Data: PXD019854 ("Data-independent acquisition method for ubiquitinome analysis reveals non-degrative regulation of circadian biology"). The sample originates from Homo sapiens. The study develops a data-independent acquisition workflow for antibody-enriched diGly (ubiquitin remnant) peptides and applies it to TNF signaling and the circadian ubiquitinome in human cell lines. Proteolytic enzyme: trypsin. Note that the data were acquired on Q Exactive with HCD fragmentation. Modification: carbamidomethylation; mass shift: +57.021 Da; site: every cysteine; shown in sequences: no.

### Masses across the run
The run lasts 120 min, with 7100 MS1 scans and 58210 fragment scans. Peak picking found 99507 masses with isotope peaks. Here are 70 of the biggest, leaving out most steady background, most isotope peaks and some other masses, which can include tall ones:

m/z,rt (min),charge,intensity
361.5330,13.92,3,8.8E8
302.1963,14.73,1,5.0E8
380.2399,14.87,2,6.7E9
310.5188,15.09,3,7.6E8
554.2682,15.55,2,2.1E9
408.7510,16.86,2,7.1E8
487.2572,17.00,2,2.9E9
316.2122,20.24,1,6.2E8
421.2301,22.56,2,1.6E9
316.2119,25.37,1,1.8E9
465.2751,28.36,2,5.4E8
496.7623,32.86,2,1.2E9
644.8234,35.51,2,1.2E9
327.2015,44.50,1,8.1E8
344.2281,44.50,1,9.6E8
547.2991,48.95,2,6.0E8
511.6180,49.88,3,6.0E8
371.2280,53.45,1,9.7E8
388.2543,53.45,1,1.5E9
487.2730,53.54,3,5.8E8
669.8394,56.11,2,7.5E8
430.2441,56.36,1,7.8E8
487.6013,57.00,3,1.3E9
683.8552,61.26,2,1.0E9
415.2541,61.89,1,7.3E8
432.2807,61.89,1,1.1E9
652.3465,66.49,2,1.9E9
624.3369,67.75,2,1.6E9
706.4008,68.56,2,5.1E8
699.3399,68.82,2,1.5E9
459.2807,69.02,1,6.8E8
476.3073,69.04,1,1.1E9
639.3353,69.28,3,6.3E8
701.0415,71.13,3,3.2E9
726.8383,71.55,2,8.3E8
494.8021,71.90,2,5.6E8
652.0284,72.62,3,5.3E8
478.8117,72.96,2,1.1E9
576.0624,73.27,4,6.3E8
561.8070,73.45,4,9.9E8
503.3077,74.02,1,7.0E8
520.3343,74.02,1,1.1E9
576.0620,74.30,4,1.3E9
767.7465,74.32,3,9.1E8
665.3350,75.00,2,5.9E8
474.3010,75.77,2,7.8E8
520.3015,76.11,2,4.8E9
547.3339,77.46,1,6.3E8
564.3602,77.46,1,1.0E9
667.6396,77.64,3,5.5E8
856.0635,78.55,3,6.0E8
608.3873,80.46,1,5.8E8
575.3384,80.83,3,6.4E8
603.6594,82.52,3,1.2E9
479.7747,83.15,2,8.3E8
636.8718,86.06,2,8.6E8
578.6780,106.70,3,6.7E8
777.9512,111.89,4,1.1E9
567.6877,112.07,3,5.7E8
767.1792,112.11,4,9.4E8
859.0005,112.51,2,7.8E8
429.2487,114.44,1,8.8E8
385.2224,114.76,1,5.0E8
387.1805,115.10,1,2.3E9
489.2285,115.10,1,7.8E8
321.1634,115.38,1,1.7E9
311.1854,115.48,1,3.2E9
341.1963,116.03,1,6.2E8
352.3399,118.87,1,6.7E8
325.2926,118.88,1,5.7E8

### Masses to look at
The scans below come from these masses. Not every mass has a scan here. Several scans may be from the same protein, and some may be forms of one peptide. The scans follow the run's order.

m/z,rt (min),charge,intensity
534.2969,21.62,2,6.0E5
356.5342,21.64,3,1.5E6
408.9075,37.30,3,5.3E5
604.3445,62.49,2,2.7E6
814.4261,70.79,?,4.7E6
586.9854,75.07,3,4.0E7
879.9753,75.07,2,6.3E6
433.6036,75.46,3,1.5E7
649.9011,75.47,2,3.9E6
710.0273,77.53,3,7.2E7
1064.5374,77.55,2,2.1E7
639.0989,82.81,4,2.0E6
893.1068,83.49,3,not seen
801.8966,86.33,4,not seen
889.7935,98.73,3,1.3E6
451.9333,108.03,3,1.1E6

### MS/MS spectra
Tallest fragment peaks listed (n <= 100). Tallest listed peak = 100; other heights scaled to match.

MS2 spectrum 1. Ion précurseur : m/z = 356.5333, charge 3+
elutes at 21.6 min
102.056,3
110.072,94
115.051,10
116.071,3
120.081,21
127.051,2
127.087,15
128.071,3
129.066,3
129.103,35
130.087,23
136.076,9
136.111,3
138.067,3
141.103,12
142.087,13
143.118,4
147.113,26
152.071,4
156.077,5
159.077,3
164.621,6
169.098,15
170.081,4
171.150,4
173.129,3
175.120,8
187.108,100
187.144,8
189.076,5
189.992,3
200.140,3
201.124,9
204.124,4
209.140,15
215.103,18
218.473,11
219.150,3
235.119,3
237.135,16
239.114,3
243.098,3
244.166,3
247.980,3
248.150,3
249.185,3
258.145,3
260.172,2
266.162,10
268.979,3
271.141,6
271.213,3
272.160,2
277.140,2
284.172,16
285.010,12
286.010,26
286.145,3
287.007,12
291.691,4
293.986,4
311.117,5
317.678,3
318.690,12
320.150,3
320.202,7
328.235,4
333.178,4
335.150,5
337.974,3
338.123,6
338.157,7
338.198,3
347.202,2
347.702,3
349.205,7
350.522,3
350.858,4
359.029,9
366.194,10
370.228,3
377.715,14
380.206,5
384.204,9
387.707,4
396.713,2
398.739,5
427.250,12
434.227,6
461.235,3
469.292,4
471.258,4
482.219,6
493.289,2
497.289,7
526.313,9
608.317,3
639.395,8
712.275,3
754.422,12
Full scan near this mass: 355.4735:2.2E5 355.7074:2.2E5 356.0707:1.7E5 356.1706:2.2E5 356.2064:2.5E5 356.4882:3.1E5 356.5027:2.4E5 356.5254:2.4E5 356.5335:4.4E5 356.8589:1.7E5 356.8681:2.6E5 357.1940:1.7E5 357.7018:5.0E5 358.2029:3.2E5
Ions assigned: 110.072 immonium H, 129.103 y1-H2O, 130.087 y1-NH3, 147.113 y1, 187.108 a2, 215.103 b2, 266.162 y2-H2O, 284.172 y2, 320.202 y4 2+, 350.858 precursor-NH3 3+, 377.715 y5 2+, 380.206 int. K(gg)H, 384.204 b6-NH3 2+, 427.250 y6 2+, 471.258 int. DLK(gg), 493.289 int. LK(gg)H, 526.313 y3, 608.317 int. DLK(gg)H, 639.395 y4, 754.422 y5
Candidate sequences:
- DVVDLK(gg)HK	99%
Protein: t-SNARE domain-containing protein 1 (TSNARE1, Q96NA8)

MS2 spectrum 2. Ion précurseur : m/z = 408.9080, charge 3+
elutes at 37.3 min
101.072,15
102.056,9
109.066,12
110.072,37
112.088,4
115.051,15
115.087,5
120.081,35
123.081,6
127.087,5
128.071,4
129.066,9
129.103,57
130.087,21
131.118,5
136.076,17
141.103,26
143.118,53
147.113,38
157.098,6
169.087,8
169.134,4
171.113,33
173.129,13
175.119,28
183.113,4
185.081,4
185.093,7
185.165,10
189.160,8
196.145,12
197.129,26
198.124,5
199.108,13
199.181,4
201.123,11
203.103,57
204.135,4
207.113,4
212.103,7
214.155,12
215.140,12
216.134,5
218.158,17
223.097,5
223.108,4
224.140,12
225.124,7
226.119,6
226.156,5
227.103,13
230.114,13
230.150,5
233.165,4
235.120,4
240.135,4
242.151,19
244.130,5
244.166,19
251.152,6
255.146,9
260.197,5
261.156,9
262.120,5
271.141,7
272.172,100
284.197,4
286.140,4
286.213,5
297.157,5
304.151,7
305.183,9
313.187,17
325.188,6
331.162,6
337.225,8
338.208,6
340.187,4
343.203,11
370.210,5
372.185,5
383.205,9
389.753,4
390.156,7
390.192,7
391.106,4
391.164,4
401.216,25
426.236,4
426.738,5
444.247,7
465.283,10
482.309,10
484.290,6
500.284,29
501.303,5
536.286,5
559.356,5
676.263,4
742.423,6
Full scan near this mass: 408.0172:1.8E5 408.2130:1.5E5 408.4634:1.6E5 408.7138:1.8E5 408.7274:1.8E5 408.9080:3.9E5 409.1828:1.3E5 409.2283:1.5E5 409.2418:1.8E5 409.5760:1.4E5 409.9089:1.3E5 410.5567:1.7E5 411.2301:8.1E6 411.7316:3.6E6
Ions assigned: 101.072 a1, 102.056 immonium E, 112.088 immonium R-NH3, 175.119 y1, 214.155 a2, 224.140 b2-H2O, 225.124 b2-NH3, 242.151 b2, 255.146 y2-NH3, 272.172 y2, 337.225 b3-H2O, 338.208 b3-NH3, 383.205 y3-H2O, 401.216 y3, 426.738 y6-H2O 2+, 465.283 b4-H2O, 484.290 int. LQK(gg), 500.284 y4, 742.423 y5
Candidate sequences:
- QILQK(gg)VEPR	99%
Protein: NFX1-type zinc finger-containing protein 1 (ZNFX1, Q9P2E3)

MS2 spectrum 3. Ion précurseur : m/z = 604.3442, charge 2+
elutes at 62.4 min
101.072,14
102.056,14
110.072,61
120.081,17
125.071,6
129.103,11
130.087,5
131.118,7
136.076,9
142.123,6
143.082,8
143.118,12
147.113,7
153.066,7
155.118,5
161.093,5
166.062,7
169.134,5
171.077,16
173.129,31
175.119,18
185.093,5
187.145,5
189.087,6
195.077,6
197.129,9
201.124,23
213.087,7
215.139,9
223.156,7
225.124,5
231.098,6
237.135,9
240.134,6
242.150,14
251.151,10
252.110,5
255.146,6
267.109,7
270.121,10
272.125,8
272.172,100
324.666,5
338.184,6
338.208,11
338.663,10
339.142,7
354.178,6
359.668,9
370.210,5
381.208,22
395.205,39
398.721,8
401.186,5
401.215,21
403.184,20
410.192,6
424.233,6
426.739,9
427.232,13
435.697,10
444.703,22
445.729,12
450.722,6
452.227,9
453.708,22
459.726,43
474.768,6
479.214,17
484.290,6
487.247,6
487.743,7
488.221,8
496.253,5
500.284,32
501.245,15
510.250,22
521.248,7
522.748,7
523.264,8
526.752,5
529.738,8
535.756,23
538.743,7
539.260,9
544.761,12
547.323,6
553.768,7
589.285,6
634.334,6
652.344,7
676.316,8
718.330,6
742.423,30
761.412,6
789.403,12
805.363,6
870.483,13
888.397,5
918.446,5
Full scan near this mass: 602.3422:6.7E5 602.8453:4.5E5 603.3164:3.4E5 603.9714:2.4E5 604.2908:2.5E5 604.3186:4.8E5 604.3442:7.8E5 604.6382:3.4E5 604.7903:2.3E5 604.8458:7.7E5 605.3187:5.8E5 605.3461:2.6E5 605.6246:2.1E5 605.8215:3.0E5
Against scan 2, this peptide measures about 17.03 Da lighter. The peaks in common include that scan's y1, y2, y3, y4 and y5. Shifted by that mass: that scan's b2 to 225.124.
Ions assigned: 101.072 immonium Q, 102.056 immonium E, 175.119 y1, 197.129 a2, 225.124 b2, 255.146 y2-NH3, 272.172 y2, 338.208 b3, 401.215 y3, 426.739 y6-H2O 2+, 427.232 y6-NH3 2+, 484.290 int. LQK(gg), 500.284 y4, 742.423 y5, 870.483 y6
Candidate sequences:
- (pyro)-QILQK(gg)VEPR	99%
Protein: NFX1-type zinc finger-containing protein 1 (ZNFX1, Q9P2E3)

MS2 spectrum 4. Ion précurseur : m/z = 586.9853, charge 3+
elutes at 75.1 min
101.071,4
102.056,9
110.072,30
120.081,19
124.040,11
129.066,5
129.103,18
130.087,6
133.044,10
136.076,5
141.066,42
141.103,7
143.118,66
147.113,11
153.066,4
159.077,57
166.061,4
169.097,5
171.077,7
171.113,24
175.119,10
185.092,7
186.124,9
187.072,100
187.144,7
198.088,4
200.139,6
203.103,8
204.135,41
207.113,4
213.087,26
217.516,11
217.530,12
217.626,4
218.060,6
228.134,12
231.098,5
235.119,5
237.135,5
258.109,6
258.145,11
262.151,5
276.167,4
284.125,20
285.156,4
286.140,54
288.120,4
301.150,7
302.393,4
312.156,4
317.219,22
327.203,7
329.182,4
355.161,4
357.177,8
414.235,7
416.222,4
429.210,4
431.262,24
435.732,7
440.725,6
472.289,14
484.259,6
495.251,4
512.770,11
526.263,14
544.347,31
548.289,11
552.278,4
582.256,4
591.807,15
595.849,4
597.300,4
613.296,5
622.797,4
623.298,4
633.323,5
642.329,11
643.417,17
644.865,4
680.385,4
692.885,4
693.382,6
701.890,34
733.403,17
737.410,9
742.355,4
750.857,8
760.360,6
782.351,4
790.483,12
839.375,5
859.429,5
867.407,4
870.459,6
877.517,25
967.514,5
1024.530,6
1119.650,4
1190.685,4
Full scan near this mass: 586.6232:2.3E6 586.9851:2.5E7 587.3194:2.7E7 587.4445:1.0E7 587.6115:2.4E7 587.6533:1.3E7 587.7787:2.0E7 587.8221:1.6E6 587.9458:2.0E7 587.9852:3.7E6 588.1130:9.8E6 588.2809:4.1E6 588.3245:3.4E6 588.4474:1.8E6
Ions assigned: 102.056 immonium E, 120.081 immonium F, 129.103 y1-H2O, 130.087 y1-NH3, 141.103 int. AP-CO, 147.113 y1, 159.077 a2, 169.097 int. AP, 185.092 int. PD-CO, 186.124 y2-H2O, 187.072 b2, 200.139 int. LN-CO, 204.135 y2, 213.087 int. PD, 228.134 int. LN, 258.145 a3, 284.125 int. APD, 285.156 int. NLG, 286.140 b3, 317.219 y3, 327.203 int. VLN, 329.182 a4, 355.161 int. APDA, 357.177 b4, 414.235 y4-NH3, 429.210 int. DAK(gg), 431.262 y4, 526.263 int. PDAK(gg), 544.347 y5, 595.849 y10 2+, 613.296 int. PDAK(gg)S, 643.417 y6, 692.885 y12-H2O 2+, 693.382 y12-NH3 2+, 701.890 y12 2+, 737.410 y13 2+, 760.360 int. PDAK(gg)SF, 790.483 y7, 877.517 y8, 1119.650 y9, 1190.685 y10
Candidate sequences:
- GEVAPDAK(gg)SFVLNLGK	99%
Protein: Galectin-1 (LGALS1, P09382)
Likely also present: GLTEGLHGFHVHEFGDNTAGCTSAGPHFNPLSR, charge 6, m/z 587.44; its peaks: 171.113 b2, 175.119 y1, 262.151 y2, 472.289 y4, 733.403 y6, 870.459 y7, 967.514 y8, 1024.530 y9

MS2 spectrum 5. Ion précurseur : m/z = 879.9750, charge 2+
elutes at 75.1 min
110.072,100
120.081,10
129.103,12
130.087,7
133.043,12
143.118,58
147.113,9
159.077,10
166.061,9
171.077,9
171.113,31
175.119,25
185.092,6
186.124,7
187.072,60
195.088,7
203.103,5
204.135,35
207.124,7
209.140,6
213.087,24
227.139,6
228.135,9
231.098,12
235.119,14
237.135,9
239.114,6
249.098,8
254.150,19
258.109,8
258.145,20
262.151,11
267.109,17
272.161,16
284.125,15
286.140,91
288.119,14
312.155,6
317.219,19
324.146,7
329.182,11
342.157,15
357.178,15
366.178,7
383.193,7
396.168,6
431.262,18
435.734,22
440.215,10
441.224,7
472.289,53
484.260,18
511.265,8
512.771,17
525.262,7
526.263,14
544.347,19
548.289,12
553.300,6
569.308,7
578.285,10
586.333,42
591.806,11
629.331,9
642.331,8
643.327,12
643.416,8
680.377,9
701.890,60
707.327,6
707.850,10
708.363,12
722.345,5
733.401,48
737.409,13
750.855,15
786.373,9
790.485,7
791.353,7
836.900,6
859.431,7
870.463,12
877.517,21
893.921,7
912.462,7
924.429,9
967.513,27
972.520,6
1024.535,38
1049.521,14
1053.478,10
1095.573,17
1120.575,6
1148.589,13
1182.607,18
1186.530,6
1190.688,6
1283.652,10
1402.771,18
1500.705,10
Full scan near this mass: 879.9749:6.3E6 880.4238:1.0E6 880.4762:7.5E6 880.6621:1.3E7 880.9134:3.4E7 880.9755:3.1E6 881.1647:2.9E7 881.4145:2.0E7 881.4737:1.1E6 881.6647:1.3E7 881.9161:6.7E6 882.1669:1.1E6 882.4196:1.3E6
The same neutral mass as scan 4, in a different charge state and at about the same time. The peaks in common include scan 4's y4, y5, y6, y7, y8, y10, y12 2+ and y13 2+.
Ions assigned: 120.081 immonium F, 129.103 y1-H2O, 130.087 y1-NH3, 147.113 y1, 159.077 a2, 186.124 y2-H2O, 187.072 b2, 204.135 y2, 258.145 a3, 284.125 int. APD, 286.140 b3, 317.219 y3, 329.182 a4, 357.178 b4, 383.193 int. VAPD, 431.262 y4, 526.263 int. PDAK(gg), 544.347 y5, 643.416 y6, 701.890 y12 2+, 737.409 y13 2+, 790.485 y7, 877.517 y8, 1190.688 y10, 1402.771 y12
Candidate sequences:
- GEVAPDAK(gg)SFVLNLGK	99%
Protein: Galectin-1 (LGALS1, P09382)
Likely also present: GLTEGLHGFHVHEFGDNTAGCTSAGPHFNPLSR, charge 4, m/z 880.66; its peaks: 171.113 b2, 175.119 y1, 262.151 y2, 272.161 b3, 472.289 y4, 586.333 y5, 733.401 y6, 870.463 y7, 912.462 b9, 967.513 y8, 1024.535 y9, 1049.521 b10, 1095.573 y10, 1148.589 b11, 1182.607 y11, 1283.652 y12, 1500.705 y14

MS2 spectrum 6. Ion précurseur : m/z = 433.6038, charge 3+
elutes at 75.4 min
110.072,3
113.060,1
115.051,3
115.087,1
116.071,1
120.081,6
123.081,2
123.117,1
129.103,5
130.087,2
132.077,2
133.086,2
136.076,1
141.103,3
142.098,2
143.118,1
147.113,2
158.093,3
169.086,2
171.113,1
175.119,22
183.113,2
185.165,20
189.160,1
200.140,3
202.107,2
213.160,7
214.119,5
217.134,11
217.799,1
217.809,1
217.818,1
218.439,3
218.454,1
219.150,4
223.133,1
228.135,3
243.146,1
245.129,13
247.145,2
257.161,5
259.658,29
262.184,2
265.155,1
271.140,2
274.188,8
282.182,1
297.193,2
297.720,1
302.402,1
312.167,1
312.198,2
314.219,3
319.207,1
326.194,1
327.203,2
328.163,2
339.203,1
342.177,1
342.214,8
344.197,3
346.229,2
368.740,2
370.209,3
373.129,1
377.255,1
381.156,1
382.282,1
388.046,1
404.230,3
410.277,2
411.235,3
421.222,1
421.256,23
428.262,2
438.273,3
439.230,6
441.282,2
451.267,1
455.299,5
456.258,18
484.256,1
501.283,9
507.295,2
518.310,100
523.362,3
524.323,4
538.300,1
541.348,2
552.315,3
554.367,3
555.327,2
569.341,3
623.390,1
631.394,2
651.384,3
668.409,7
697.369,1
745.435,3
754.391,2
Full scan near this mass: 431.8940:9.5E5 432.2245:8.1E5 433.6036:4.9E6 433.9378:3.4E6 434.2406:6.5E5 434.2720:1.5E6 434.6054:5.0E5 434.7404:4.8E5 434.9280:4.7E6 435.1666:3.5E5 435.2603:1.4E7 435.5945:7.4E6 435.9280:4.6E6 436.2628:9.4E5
Ions assigned: 120.081 immonium F, 158.093 y1-NH3, 175.119 y1, 185.165 a2, 200.140 int. NI-CO, 213.160 b2, 214.119 int. VN, 217.134 int. PF-CO, 219.150 b3-H2O 2+, 228.135 int. NI, 245.129 int. PF, 247.145 int. FV, 257.161 y2-NH3, 259.658 y4 2+, 274.188 y2, 314.219 int. VK(gg)-CO, 326.194 b5-NH3 2+, 327.203 int. VNI, 342.214 int. VK(gg), 344.197 int. PFV, 404.230 y3-NH3, 421.256 y3, 438.273 b3-NH3, 441.282 int. VK(gg)V, 455.299 b3, 456.258 int. K(gg)VN, 501.283 y4-NH3, 518.310 y4, 554.367 b4, 555.327 int. VK(gg)VN, 569.341 int. K(gg)VNI, 631.394 y5, 651.384 b5-NH3, 668.409 b5, 745.435 y6
Candidate sequences:
- LVK(gg)VNIPFVR	99%
Protein: NFX1-type zinc finger-containing protein 1 (ZNFX1, Q9P2E3)

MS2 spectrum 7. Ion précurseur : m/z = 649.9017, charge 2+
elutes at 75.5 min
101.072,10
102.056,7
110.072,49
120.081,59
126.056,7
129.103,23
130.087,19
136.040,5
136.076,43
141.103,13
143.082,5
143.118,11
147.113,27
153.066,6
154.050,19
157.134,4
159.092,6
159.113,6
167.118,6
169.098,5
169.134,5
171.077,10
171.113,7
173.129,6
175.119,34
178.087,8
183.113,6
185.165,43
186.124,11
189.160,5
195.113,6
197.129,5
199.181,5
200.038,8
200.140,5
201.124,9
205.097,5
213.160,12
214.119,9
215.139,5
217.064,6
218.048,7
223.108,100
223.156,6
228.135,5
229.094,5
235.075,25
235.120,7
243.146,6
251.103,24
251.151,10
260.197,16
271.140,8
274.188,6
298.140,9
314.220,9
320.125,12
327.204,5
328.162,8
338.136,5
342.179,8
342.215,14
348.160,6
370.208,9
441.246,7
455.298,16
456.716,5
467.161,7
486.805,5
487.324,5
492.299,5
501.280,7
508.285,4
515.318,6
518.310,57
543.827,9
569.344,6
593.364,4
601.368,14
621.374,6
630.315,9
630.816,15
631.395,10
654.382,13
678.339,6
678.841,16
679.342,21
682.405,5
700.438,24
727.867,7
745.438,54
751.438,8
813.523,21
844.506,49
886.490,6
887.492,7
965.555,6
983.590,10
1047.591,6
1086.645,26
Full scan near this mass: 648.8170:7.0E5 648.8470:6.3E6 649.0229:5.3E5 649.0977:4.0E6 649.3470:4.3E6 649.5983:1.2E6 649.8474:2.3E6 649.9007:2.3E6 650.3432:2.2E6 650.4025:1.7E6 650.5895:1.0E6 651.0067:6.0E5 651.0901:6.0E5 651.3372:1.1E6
Same neutral mass as scan 6, in a different charge state and at about the same time. Recurring here: scan 6's b2, b3, y1, y2, y4, y5 and y6.
Ions assigned: 120.081 immonium F, 175.119 y1, 185.165 a2, 213.160 b2, 274.188 y2, 327.204 int. VNI, 455.298 b3, 501.280 y4-NH3, 518.310 y4, 543.827 y8 2+, 569.344 int. K(gg)VNI, 593.364 y9 2+, 631.395 y5, 745.438 y6, 844.506 y7, 1086.645 y8
Candidate sequences:
- LVK(gg)VNIPFVR	99%
Protein: NFX1-type zinc finger-containing protein 1 (ZNFX1, Q9P2E3)

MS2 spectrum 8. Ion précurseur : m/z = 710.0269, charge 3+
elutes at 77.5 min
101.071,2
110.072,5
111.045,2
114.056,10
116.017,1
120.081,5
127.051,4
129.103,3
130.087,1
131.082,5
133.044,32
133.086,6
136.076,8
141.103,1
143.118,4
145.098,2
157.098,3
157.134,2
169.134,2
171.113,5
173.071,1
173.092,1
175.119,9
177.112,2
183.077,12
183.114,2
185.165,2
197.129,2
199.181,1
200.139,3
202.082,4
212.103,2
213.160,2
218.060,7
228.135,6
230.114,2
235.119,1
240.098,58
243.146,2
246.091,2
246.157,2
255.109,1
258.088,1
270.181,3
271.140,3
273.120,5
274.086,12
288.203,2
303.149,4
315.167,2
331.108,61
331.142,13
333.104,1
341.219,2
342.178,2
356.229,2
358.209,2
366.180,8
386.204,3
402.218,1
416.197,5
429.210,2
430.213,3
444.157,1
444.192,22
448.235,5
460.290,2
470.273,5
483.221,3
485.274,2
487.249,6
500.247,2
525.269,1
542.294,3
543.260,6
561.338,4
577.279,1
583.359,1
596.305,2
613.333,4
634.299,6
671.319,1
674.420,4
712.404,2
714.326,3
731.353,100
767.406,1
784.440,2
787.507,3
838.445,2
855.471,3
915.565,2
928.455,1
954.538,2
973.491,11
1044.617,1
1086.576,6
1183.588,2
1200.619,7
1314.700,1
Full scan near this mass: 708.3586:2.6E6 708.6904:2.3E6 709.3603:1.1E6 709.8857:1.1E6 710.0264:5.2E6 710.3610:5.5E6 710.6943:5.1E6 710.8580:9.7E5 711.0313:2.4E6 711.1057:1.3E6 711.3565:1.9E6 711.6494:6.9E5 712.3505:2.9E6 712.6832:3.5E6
Ions assigned: 114.056 b1, 133.044 immonium C(cam), 143.118 int. GL-CO, 171.113 int. GL, 175.119 y1, 185.165 int. LV-CO, 200.139 int. NL-CO, 202.082 int. SN, 213.160 int. LV, 218.060 int. CG, 228.135 int. NL, 246.091 a2, 255.109 int. ASN-H2O, 270.181 int. GLV, 273.120 int. ASN, 274.086 b2, 288.203 y2, 315.167 int. SNL, 331.108 b3, 331.142 int. CGL, 341.219 int. LNL, 342.178 int. NLN, 356.229 int. LK(gg), 366.180 y6 2+, 386.204 int. ASNL, 416.197 a4, 429.210 int. SNLN, 430.213 int. CGLV, 444.157 int. PGEC, 444.192 b4, 448.235 y3, 470.273 int. NLK(gg), 487.249 y7 2+, 543.260 b5, 577.279 y4, 583.359 int. LNLK(gg), 634.299 y5, 714.326 y6-NH3, 731.353 y6, 928.455 b9, 973.491 y7, 1086.576 y8, 1183.588 y9-NH3, 1200.619 y9
Candidate sequences:
- (ac)-ACGLVASNLNLK(gg)PGECLR	99%
Protein: Galectin-1 (LGALS1, P09382)

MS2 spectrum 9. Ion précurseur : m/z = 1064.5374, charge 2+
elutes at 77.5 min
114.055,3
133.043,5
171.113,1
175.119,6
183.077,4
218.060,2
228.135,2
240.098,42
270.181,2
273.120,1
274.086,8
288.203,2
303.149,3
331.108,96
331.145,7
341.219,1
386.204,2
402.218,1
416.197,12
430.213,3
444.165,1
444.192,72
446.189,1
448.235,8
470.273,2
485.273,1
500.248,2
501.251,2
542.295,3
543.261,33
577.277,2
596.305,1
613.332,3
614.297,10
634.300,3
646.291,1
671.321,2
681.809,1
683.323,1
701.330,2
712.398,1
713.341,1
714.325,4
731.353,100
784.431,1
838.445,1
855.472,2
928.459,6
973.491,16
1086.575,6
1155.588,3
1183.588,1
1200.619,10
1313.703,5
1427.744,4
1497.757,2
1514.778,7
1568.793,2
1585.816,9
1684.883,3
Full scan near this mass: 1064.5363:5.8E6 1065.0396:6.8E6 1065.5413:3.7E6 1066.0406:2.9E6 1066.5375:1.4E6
Same neutral mass as scan 8, at another charge and at about the same time. Shared peaks include scan 8's y2, y3, y4, y5, y6, y7, y8 and y9.
Ions assigned: 114.055 b1, 133.043 immonium C(cam), 171.113 int. GL, 175.119 y1, 218.060 int. CG, 228.135 int. NL, 270.181 int. GLV, 273.120 int. ASN, 274.086 b2, 288.203 y2, 331.108 b3, 331.145 int. CGL, 341.219 int. LNL, 386.204 int. ASNL, 416.197 a4, 430.213 int. CGLV, 444.192 b4, 448.235 y3, 470.273 int. NLK(gg), 543.261 b5, 577.277 y4, 614.297 b6, 634.300 y5, 683.323 b7-H2O, 701.330 b7, 713.341 y6-H2O, 714.325 y6-NH3, 731.353 y6, 928.459 b9, 973.491 y7, 1086.575 y8, 1155.588 b11, 1183.588 y9-NH3, 1200.619 y9, 1313.703 y10, 1427.744 y11, 1497.757 y12-NH3, 1514.778 y12, 1568.793 y13-NH3, 1585.816 y13, 1684.883 y14
Candidate sequences:
- (ac)-ACGLVASNLNLK(gg)PGECLR	99%
Protein: Galectin-1 (LGALS1, P09382)

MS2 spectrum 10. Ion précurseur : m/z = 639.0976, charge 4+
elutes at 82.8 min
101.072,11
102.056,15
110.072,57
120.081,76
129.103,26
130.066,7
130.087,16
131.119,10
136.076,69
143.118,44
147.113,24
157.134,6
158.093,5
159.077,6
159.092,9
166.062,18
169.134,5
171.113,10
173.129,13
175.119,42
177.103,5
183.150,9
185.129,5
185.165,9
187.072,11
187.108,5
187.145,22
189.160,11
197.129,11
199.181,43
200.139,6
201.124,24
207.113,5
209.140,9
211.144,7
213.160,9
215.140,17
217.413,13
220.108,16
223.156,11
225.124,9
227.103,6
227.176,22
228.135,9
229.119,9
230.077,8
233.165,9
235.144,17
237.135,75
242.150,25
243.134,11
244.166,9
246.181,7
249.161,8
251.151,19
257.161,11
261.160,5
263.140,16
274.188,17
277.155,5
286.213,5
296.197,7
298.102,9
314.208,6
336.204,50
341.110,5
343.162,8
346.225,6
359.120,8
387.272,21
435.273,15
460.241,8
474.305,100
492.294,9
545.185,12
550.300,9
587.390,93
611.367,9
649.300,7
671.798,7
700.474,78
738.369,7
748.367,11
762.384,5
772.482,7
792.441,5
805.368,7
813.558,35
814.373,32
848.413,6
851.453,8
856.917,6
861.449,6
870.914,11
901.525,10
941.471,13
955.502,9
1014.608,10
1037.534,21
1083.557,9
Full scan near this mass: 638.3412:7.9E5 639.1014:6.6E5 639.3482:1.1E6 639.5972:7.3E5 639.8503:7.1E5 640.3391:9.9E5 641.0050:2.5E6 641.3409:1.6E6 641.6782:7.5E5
Ions assigned: 101.072 immonium Q, 102.056 immonium E, 110.072 immonium H, 136.076 immonium Y, 158.093 y1-NH3, 159.077 int. GE-CO, 173.129 int. LS-CO, 175.119 y1, 185.165 int. LV-CO, 187.072 int. GE, 199.181 int. II-CO, 201.124 int. LS, 209.140 a2, 213.160 int. LV, 227.176 int. II, 229.119 int. DI, 230.077 int. ND, 237.135 b2, 257.161 y2-NH3, 274.188 y2, 296.197 int. LLS-H2O, 314.208 int. LLS, 336.204 b3, 341.110 int. END-H2O, 343.162 int. NDI, 359.120 int. END, 387.272 y3, 435.273 b4, 474.305 y4, 550.300 b5, 587.390 y5, 649.300 int. DK(gg)YQ, 700.474 y6, 792.441 b6, 805.368 b13-H2O 2+, 813.558 y7, 814.373 b13 2+, 870.914 b14 2+, 955.502 b7, 1083.557 b8
Candidate sequences:
- VHVVDK(gg)YQGEENDIILLSLVR	99%
Protein: NFX1-type zinc finger-containing protein 1 (ZNFX1, Q9P2E3)

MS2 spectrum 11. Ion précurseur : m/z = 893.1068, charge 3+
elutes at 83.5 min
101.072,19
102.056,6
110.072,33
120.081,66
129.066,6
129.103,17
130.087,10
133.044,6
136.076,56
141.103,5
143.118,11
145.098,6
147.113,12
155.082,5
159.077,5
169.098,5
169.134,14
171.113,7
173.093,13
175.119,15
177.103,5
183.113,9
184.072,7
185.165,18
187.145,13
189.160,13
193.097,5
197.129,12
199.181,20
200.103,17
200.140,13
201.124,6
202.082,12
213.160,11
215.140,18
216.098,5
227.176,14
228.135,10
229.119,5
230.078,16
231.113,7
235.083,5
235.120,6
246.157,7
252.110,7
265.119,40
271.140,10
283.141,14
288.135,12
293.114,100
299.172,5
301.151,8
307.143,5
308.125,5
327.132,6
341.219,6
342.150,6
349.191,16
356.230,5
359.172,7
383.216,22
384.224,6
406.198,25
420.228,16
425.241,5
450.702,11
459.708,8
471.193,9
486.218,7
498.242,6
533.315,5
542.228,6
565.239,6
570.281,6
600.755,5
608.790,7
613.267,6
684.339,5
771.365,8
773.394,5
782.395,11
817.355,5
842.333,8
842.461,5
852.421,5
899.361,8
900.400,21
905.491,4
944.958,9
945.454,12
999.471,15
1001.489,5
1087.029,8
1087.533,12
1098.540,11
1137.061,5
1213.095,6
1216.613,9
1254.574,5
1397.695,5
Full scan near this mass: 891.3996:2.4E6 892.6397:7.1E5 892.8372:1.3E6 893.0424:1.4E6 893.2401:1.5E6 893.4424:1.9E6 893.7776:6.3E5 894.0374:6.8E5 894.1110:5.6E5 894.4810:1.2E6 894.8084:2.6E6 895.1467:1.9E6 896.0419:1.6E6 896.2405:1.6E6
Ions assigned: 102.056 immonium E, 110.072 immonium H, 120.081 immonium F, 133.044 immonium C(cam), 136.076 immonium Y, 143.118 int. LG-CO, 159.077 int. GT, 171.113 int. LG, 175.119 y1, 185.165 int. IV-CO, 200.140 int. NL-CO, 201.124 int. VE-CO, 213.160 int. IV, 228.135 int. NL, 229.119 int. VE, 246.157 y2, 265.119 a2, 271.140 int. VGN, 293.114 b2, 383.216 y3, 384.224 int. IVGN, 406.198 b3, 450.702 y7 2+, 498.242 y4, 771.365 y6, 900.400 y7, 944.958 y16 2+, 945.454 y16 2+ iso1, 999.471 y8, 1001.489 y17 2+, 1087.029 y19 2+, 1087.533 y19 2+ iso1, 1098.540 y9, 1397.695 y11
Candidate sequences:
- YEIVGNLGEGTFGK(gg)VVECLDHAR	99%
Protein: Dual specificity protein kinase CLK3 (CLK3, P49761)

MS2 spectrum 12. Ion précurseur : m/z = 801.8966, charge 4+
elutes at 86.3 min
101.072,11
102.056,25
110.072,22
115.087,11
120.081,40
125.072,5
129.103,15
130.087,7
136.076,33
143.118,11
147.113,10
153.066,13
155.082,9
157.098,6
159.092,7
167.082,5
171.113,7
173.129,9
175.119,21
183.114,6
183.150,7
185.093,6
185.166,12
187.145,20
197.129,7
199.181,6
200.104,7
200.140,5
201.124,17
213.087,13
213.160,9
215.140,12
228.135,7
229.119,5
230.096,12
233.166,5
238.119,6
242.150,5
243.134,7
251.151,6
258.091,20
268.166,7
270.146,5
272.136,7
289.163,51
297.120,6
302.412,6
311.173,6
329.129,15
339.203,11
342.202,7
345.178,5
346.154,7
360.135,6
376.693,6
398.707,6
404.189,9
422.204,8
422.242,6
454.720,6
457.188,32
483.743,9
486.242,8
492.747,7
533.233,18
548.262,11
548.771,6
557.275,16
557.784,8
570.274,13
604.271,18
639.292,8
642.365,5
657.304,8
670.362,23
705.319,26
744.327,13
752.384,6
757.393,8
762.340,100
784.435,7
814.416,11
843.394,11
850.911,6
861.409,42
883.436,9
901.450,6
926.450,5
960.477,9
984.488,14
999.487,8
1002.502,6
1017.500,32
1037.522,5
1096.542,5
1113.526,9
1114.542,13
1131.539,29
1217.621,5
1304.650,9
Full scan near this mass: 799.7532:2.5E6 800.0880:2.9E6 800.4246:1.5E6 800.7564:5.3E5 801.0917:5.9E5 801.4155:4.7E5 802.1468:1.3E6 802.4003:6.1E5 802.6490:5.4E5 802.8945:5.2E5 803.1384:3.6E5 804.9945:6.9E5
Ions assigned: 101.072 immonium Q, 102.056 immonium E, 129.103 int. GV-CO, 143.118 int. GL-CO, 155.082 b2, 157.098 int. GV, 171.113 int. GL, 173.129 int. LS-CO, 175.119 y1, 183.114 int. LS-H2O, 200.104 int. AQ, 201.124 int. LS, 230.096 int. PC-CO, 242.150 int. QL, 258.091 int. PC, 268.166 b3, 272.136 y2-NH3, 289.163 y2, 329.129 int. PCA, 339.203 b4, 345.178 int. LSGS, 360.135 int. CAQ, 404.189 y3, 422.204 y8-H2O 2+, 422.242 b5-CH4SO, 457.188 int. PCAQ, 486.242 b5, 533.233 y4, 557.275 b6, 570.274 int. PCAQL, 604.271 y5, 642.365 a7, 657.304 int. PCAQLS, 670.362 b7, 705.319 y6, 744.327 y7-H2O, 757.393 b8, 762.340 y7, 814.416 b9, 843.394 y8-H2O, 861.409 y8, 883.436 b10-H2O, 901.450 b10, 960.477 y9, 984.488 b11-H2O, 999.487 y10-H2O, 1002.502 b11, 1017.500 y10, 1037.522 y20 2+, 1113.526 b12-H2O, 1131.539 b12, 1217.621 y12, 1304.650 y13
Candidate sequences:
- PGLAM(ox)ALSGSTEPCAQLSISSIGVVGTAEDNR	99%
Protein: D-dopachrome decarboxylase (DDT, P30046) (or a close relative)

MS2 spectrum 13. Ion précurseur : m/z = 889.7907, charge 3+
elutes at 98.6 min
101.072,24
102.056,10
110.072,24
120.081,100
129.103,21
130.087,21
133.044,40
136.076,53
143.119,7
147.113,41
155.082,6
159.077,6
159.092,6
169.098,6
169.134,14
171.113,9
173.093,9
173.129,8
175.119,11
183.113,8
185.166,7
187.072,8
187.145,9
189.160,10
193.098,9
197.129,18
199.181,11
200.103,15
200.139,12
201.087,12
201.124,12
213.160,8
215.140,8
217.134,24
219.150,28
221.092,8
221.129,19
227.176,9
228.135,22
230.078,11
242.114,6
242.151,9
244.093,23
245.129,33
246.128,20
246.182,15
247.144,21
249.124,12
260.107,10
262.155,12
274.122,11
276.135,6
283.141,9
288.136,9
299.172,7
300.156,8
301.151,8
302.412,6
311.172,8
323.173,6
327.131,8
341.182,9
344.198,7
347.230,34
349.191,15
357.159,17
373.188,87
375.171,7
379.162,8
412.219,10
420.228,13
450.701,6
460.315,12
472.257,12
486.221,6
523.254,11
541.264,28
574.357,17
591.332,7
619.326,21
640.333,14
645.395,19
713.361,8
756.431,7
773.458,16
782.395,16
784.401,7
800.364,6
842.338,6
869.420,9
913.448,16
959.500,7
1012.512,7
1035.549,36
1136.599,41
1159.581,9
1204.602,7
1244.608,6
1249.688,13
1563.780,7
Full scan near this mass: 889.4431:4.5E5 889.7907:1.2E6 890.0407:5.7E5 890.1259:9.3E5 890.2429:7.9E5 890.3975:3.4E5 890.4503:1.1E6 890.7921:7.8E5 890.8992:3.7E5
Ions assigned: 101.072 immonium Q, 102.056 immonium E, 120.081 immonium F, 129.103 y1-H2O, 130.087 y1-NH3, 133.044 immonium C(cam), 147.113 y1, 219.150 a2, 242.114 int. PGS, 246.182 y2, 247.144 b2, 283.141 int. QPG, 299.172 int. ANL, 300.156 int. VAE, 341.182 int. PGSV, 344.198 b3, 347.230 y3, 357.159 int. CIT-H2O, 373.188 int. PFQ, 375.171 int. CIT, 412.219 int. PGSVA, 460.315 y4, 541.264 int. PGSVAE, 574.357 y5, 591.332 a5, 619.326 b5, 645.395 y6, 756.431 y7-NH3, 773.458 y7, 959.500 b9, 1035.549 y9, 1136.599 y10, 1159.581 b11, 1249.688 y11
Candidate sequences:
- VFPFQPGSVAEVCITFDQANLTVK	99%
Protein: Galectin-1 (LGALS1, P09382)

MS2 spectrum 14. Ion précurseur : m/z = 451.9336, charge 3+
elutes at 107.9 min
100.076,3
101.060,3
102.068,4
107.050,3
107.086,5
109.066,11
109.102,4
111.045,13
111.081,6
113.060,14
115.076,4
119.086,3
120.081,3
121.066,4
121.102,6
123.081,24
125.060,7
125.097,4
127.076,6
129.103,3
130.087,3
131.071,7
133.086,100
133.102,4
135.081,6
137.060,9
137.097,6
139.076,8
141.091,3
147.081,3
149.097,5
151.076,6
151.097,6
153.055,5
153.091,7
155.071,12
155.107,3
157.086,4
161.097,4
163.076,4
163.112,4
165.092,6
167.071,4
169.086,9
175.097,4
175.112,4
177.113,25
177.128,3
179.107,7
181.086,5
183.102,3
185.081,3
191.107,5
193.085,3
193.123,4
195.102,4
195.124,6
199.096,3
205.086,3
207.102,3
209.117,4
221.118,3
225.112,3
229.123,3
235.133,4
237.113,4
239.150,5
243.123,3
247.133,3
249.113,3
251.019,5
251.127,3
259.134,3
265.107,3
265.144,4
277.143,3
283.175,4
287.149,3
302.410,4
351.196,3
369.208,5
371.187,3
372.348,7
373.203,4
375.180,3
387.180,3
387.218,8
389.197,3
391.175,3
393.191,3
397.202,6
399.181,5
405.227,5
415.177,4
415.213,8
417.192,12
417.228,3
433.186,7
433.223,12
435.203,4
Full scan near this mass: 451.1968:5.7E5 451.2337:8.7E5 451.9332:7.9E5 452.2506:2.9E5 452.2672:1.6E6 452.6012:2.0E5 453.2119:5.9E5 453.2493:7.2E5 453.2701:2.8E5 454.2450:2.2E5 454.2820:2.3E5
Ions assigned: nothing assigned
Candidate sequences: unknown

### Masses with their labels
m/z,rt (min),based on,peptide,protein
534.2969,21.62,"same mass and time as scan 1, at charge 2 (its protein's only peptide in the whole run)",DVVDLK(gg)HK,TSNARE1 (rests on one peptide)
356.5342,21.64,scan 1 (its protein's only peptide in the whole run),DVVDLK(gg)HK,TSNARE1 (rests on one peptide)
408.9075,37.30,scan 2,QILQK(gg)VEPR,ZNFX1
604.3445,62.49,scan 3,(pyro)-QILQK(gg)VEPR,ZNFX1
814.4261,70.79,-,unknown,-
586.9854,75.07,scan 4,GEVAPDAK(gg)SFVLNLGK,LGALS1
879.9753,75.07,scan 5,GEVAPDAK(gg)SFVLNLGK,LGALS1
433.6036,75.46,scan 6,LVK(gg)VNIPFVR,ZNFX1
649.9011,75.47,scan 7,LVK(gg)VNIPFVR,ZNFX1
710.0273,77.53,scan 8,(ac)-ACGLVASNLNLK(gg)PGECLR,LGALS1
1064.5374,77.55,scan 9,(ac)-ACGLVASNLNLK(gg)PGECLR,LGALS1
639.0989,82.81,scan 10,VHVVDK(gg)YQGEENDIILLSLVR,ZNFX1
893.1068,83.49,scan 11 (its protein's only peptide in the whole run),YEIVGNLGEGTFGK(gg)VVECLDHAR,CLK3 (rests on one peptide)
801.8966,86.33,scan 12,PGLAM(ox)ALSGSTEPCAQLSISSIGVVGTAEDNR,DDT (or a close relative)
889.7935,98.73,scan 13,VFPFQPGSVAEVCITFDQANLTVK,LGALS1
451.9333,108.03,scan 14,unknown,-

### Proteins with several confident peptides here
- Scans 2, 3, 6, 7 and 10: 3 peptides of NFX1-type zinc finger-containing protein 1 (ZNFX1, Q9P2E3). These scans cover residues 993-1001, 1059-1068 and 1181-1201 of its 1918 residues.
- Scans 4, 5, 8, 9 and 13: 3 peptides of Galectin-1 (LGALS1, P09382). These scans cover residues 2-19, 22-37 and 77-100 of its 135 residues.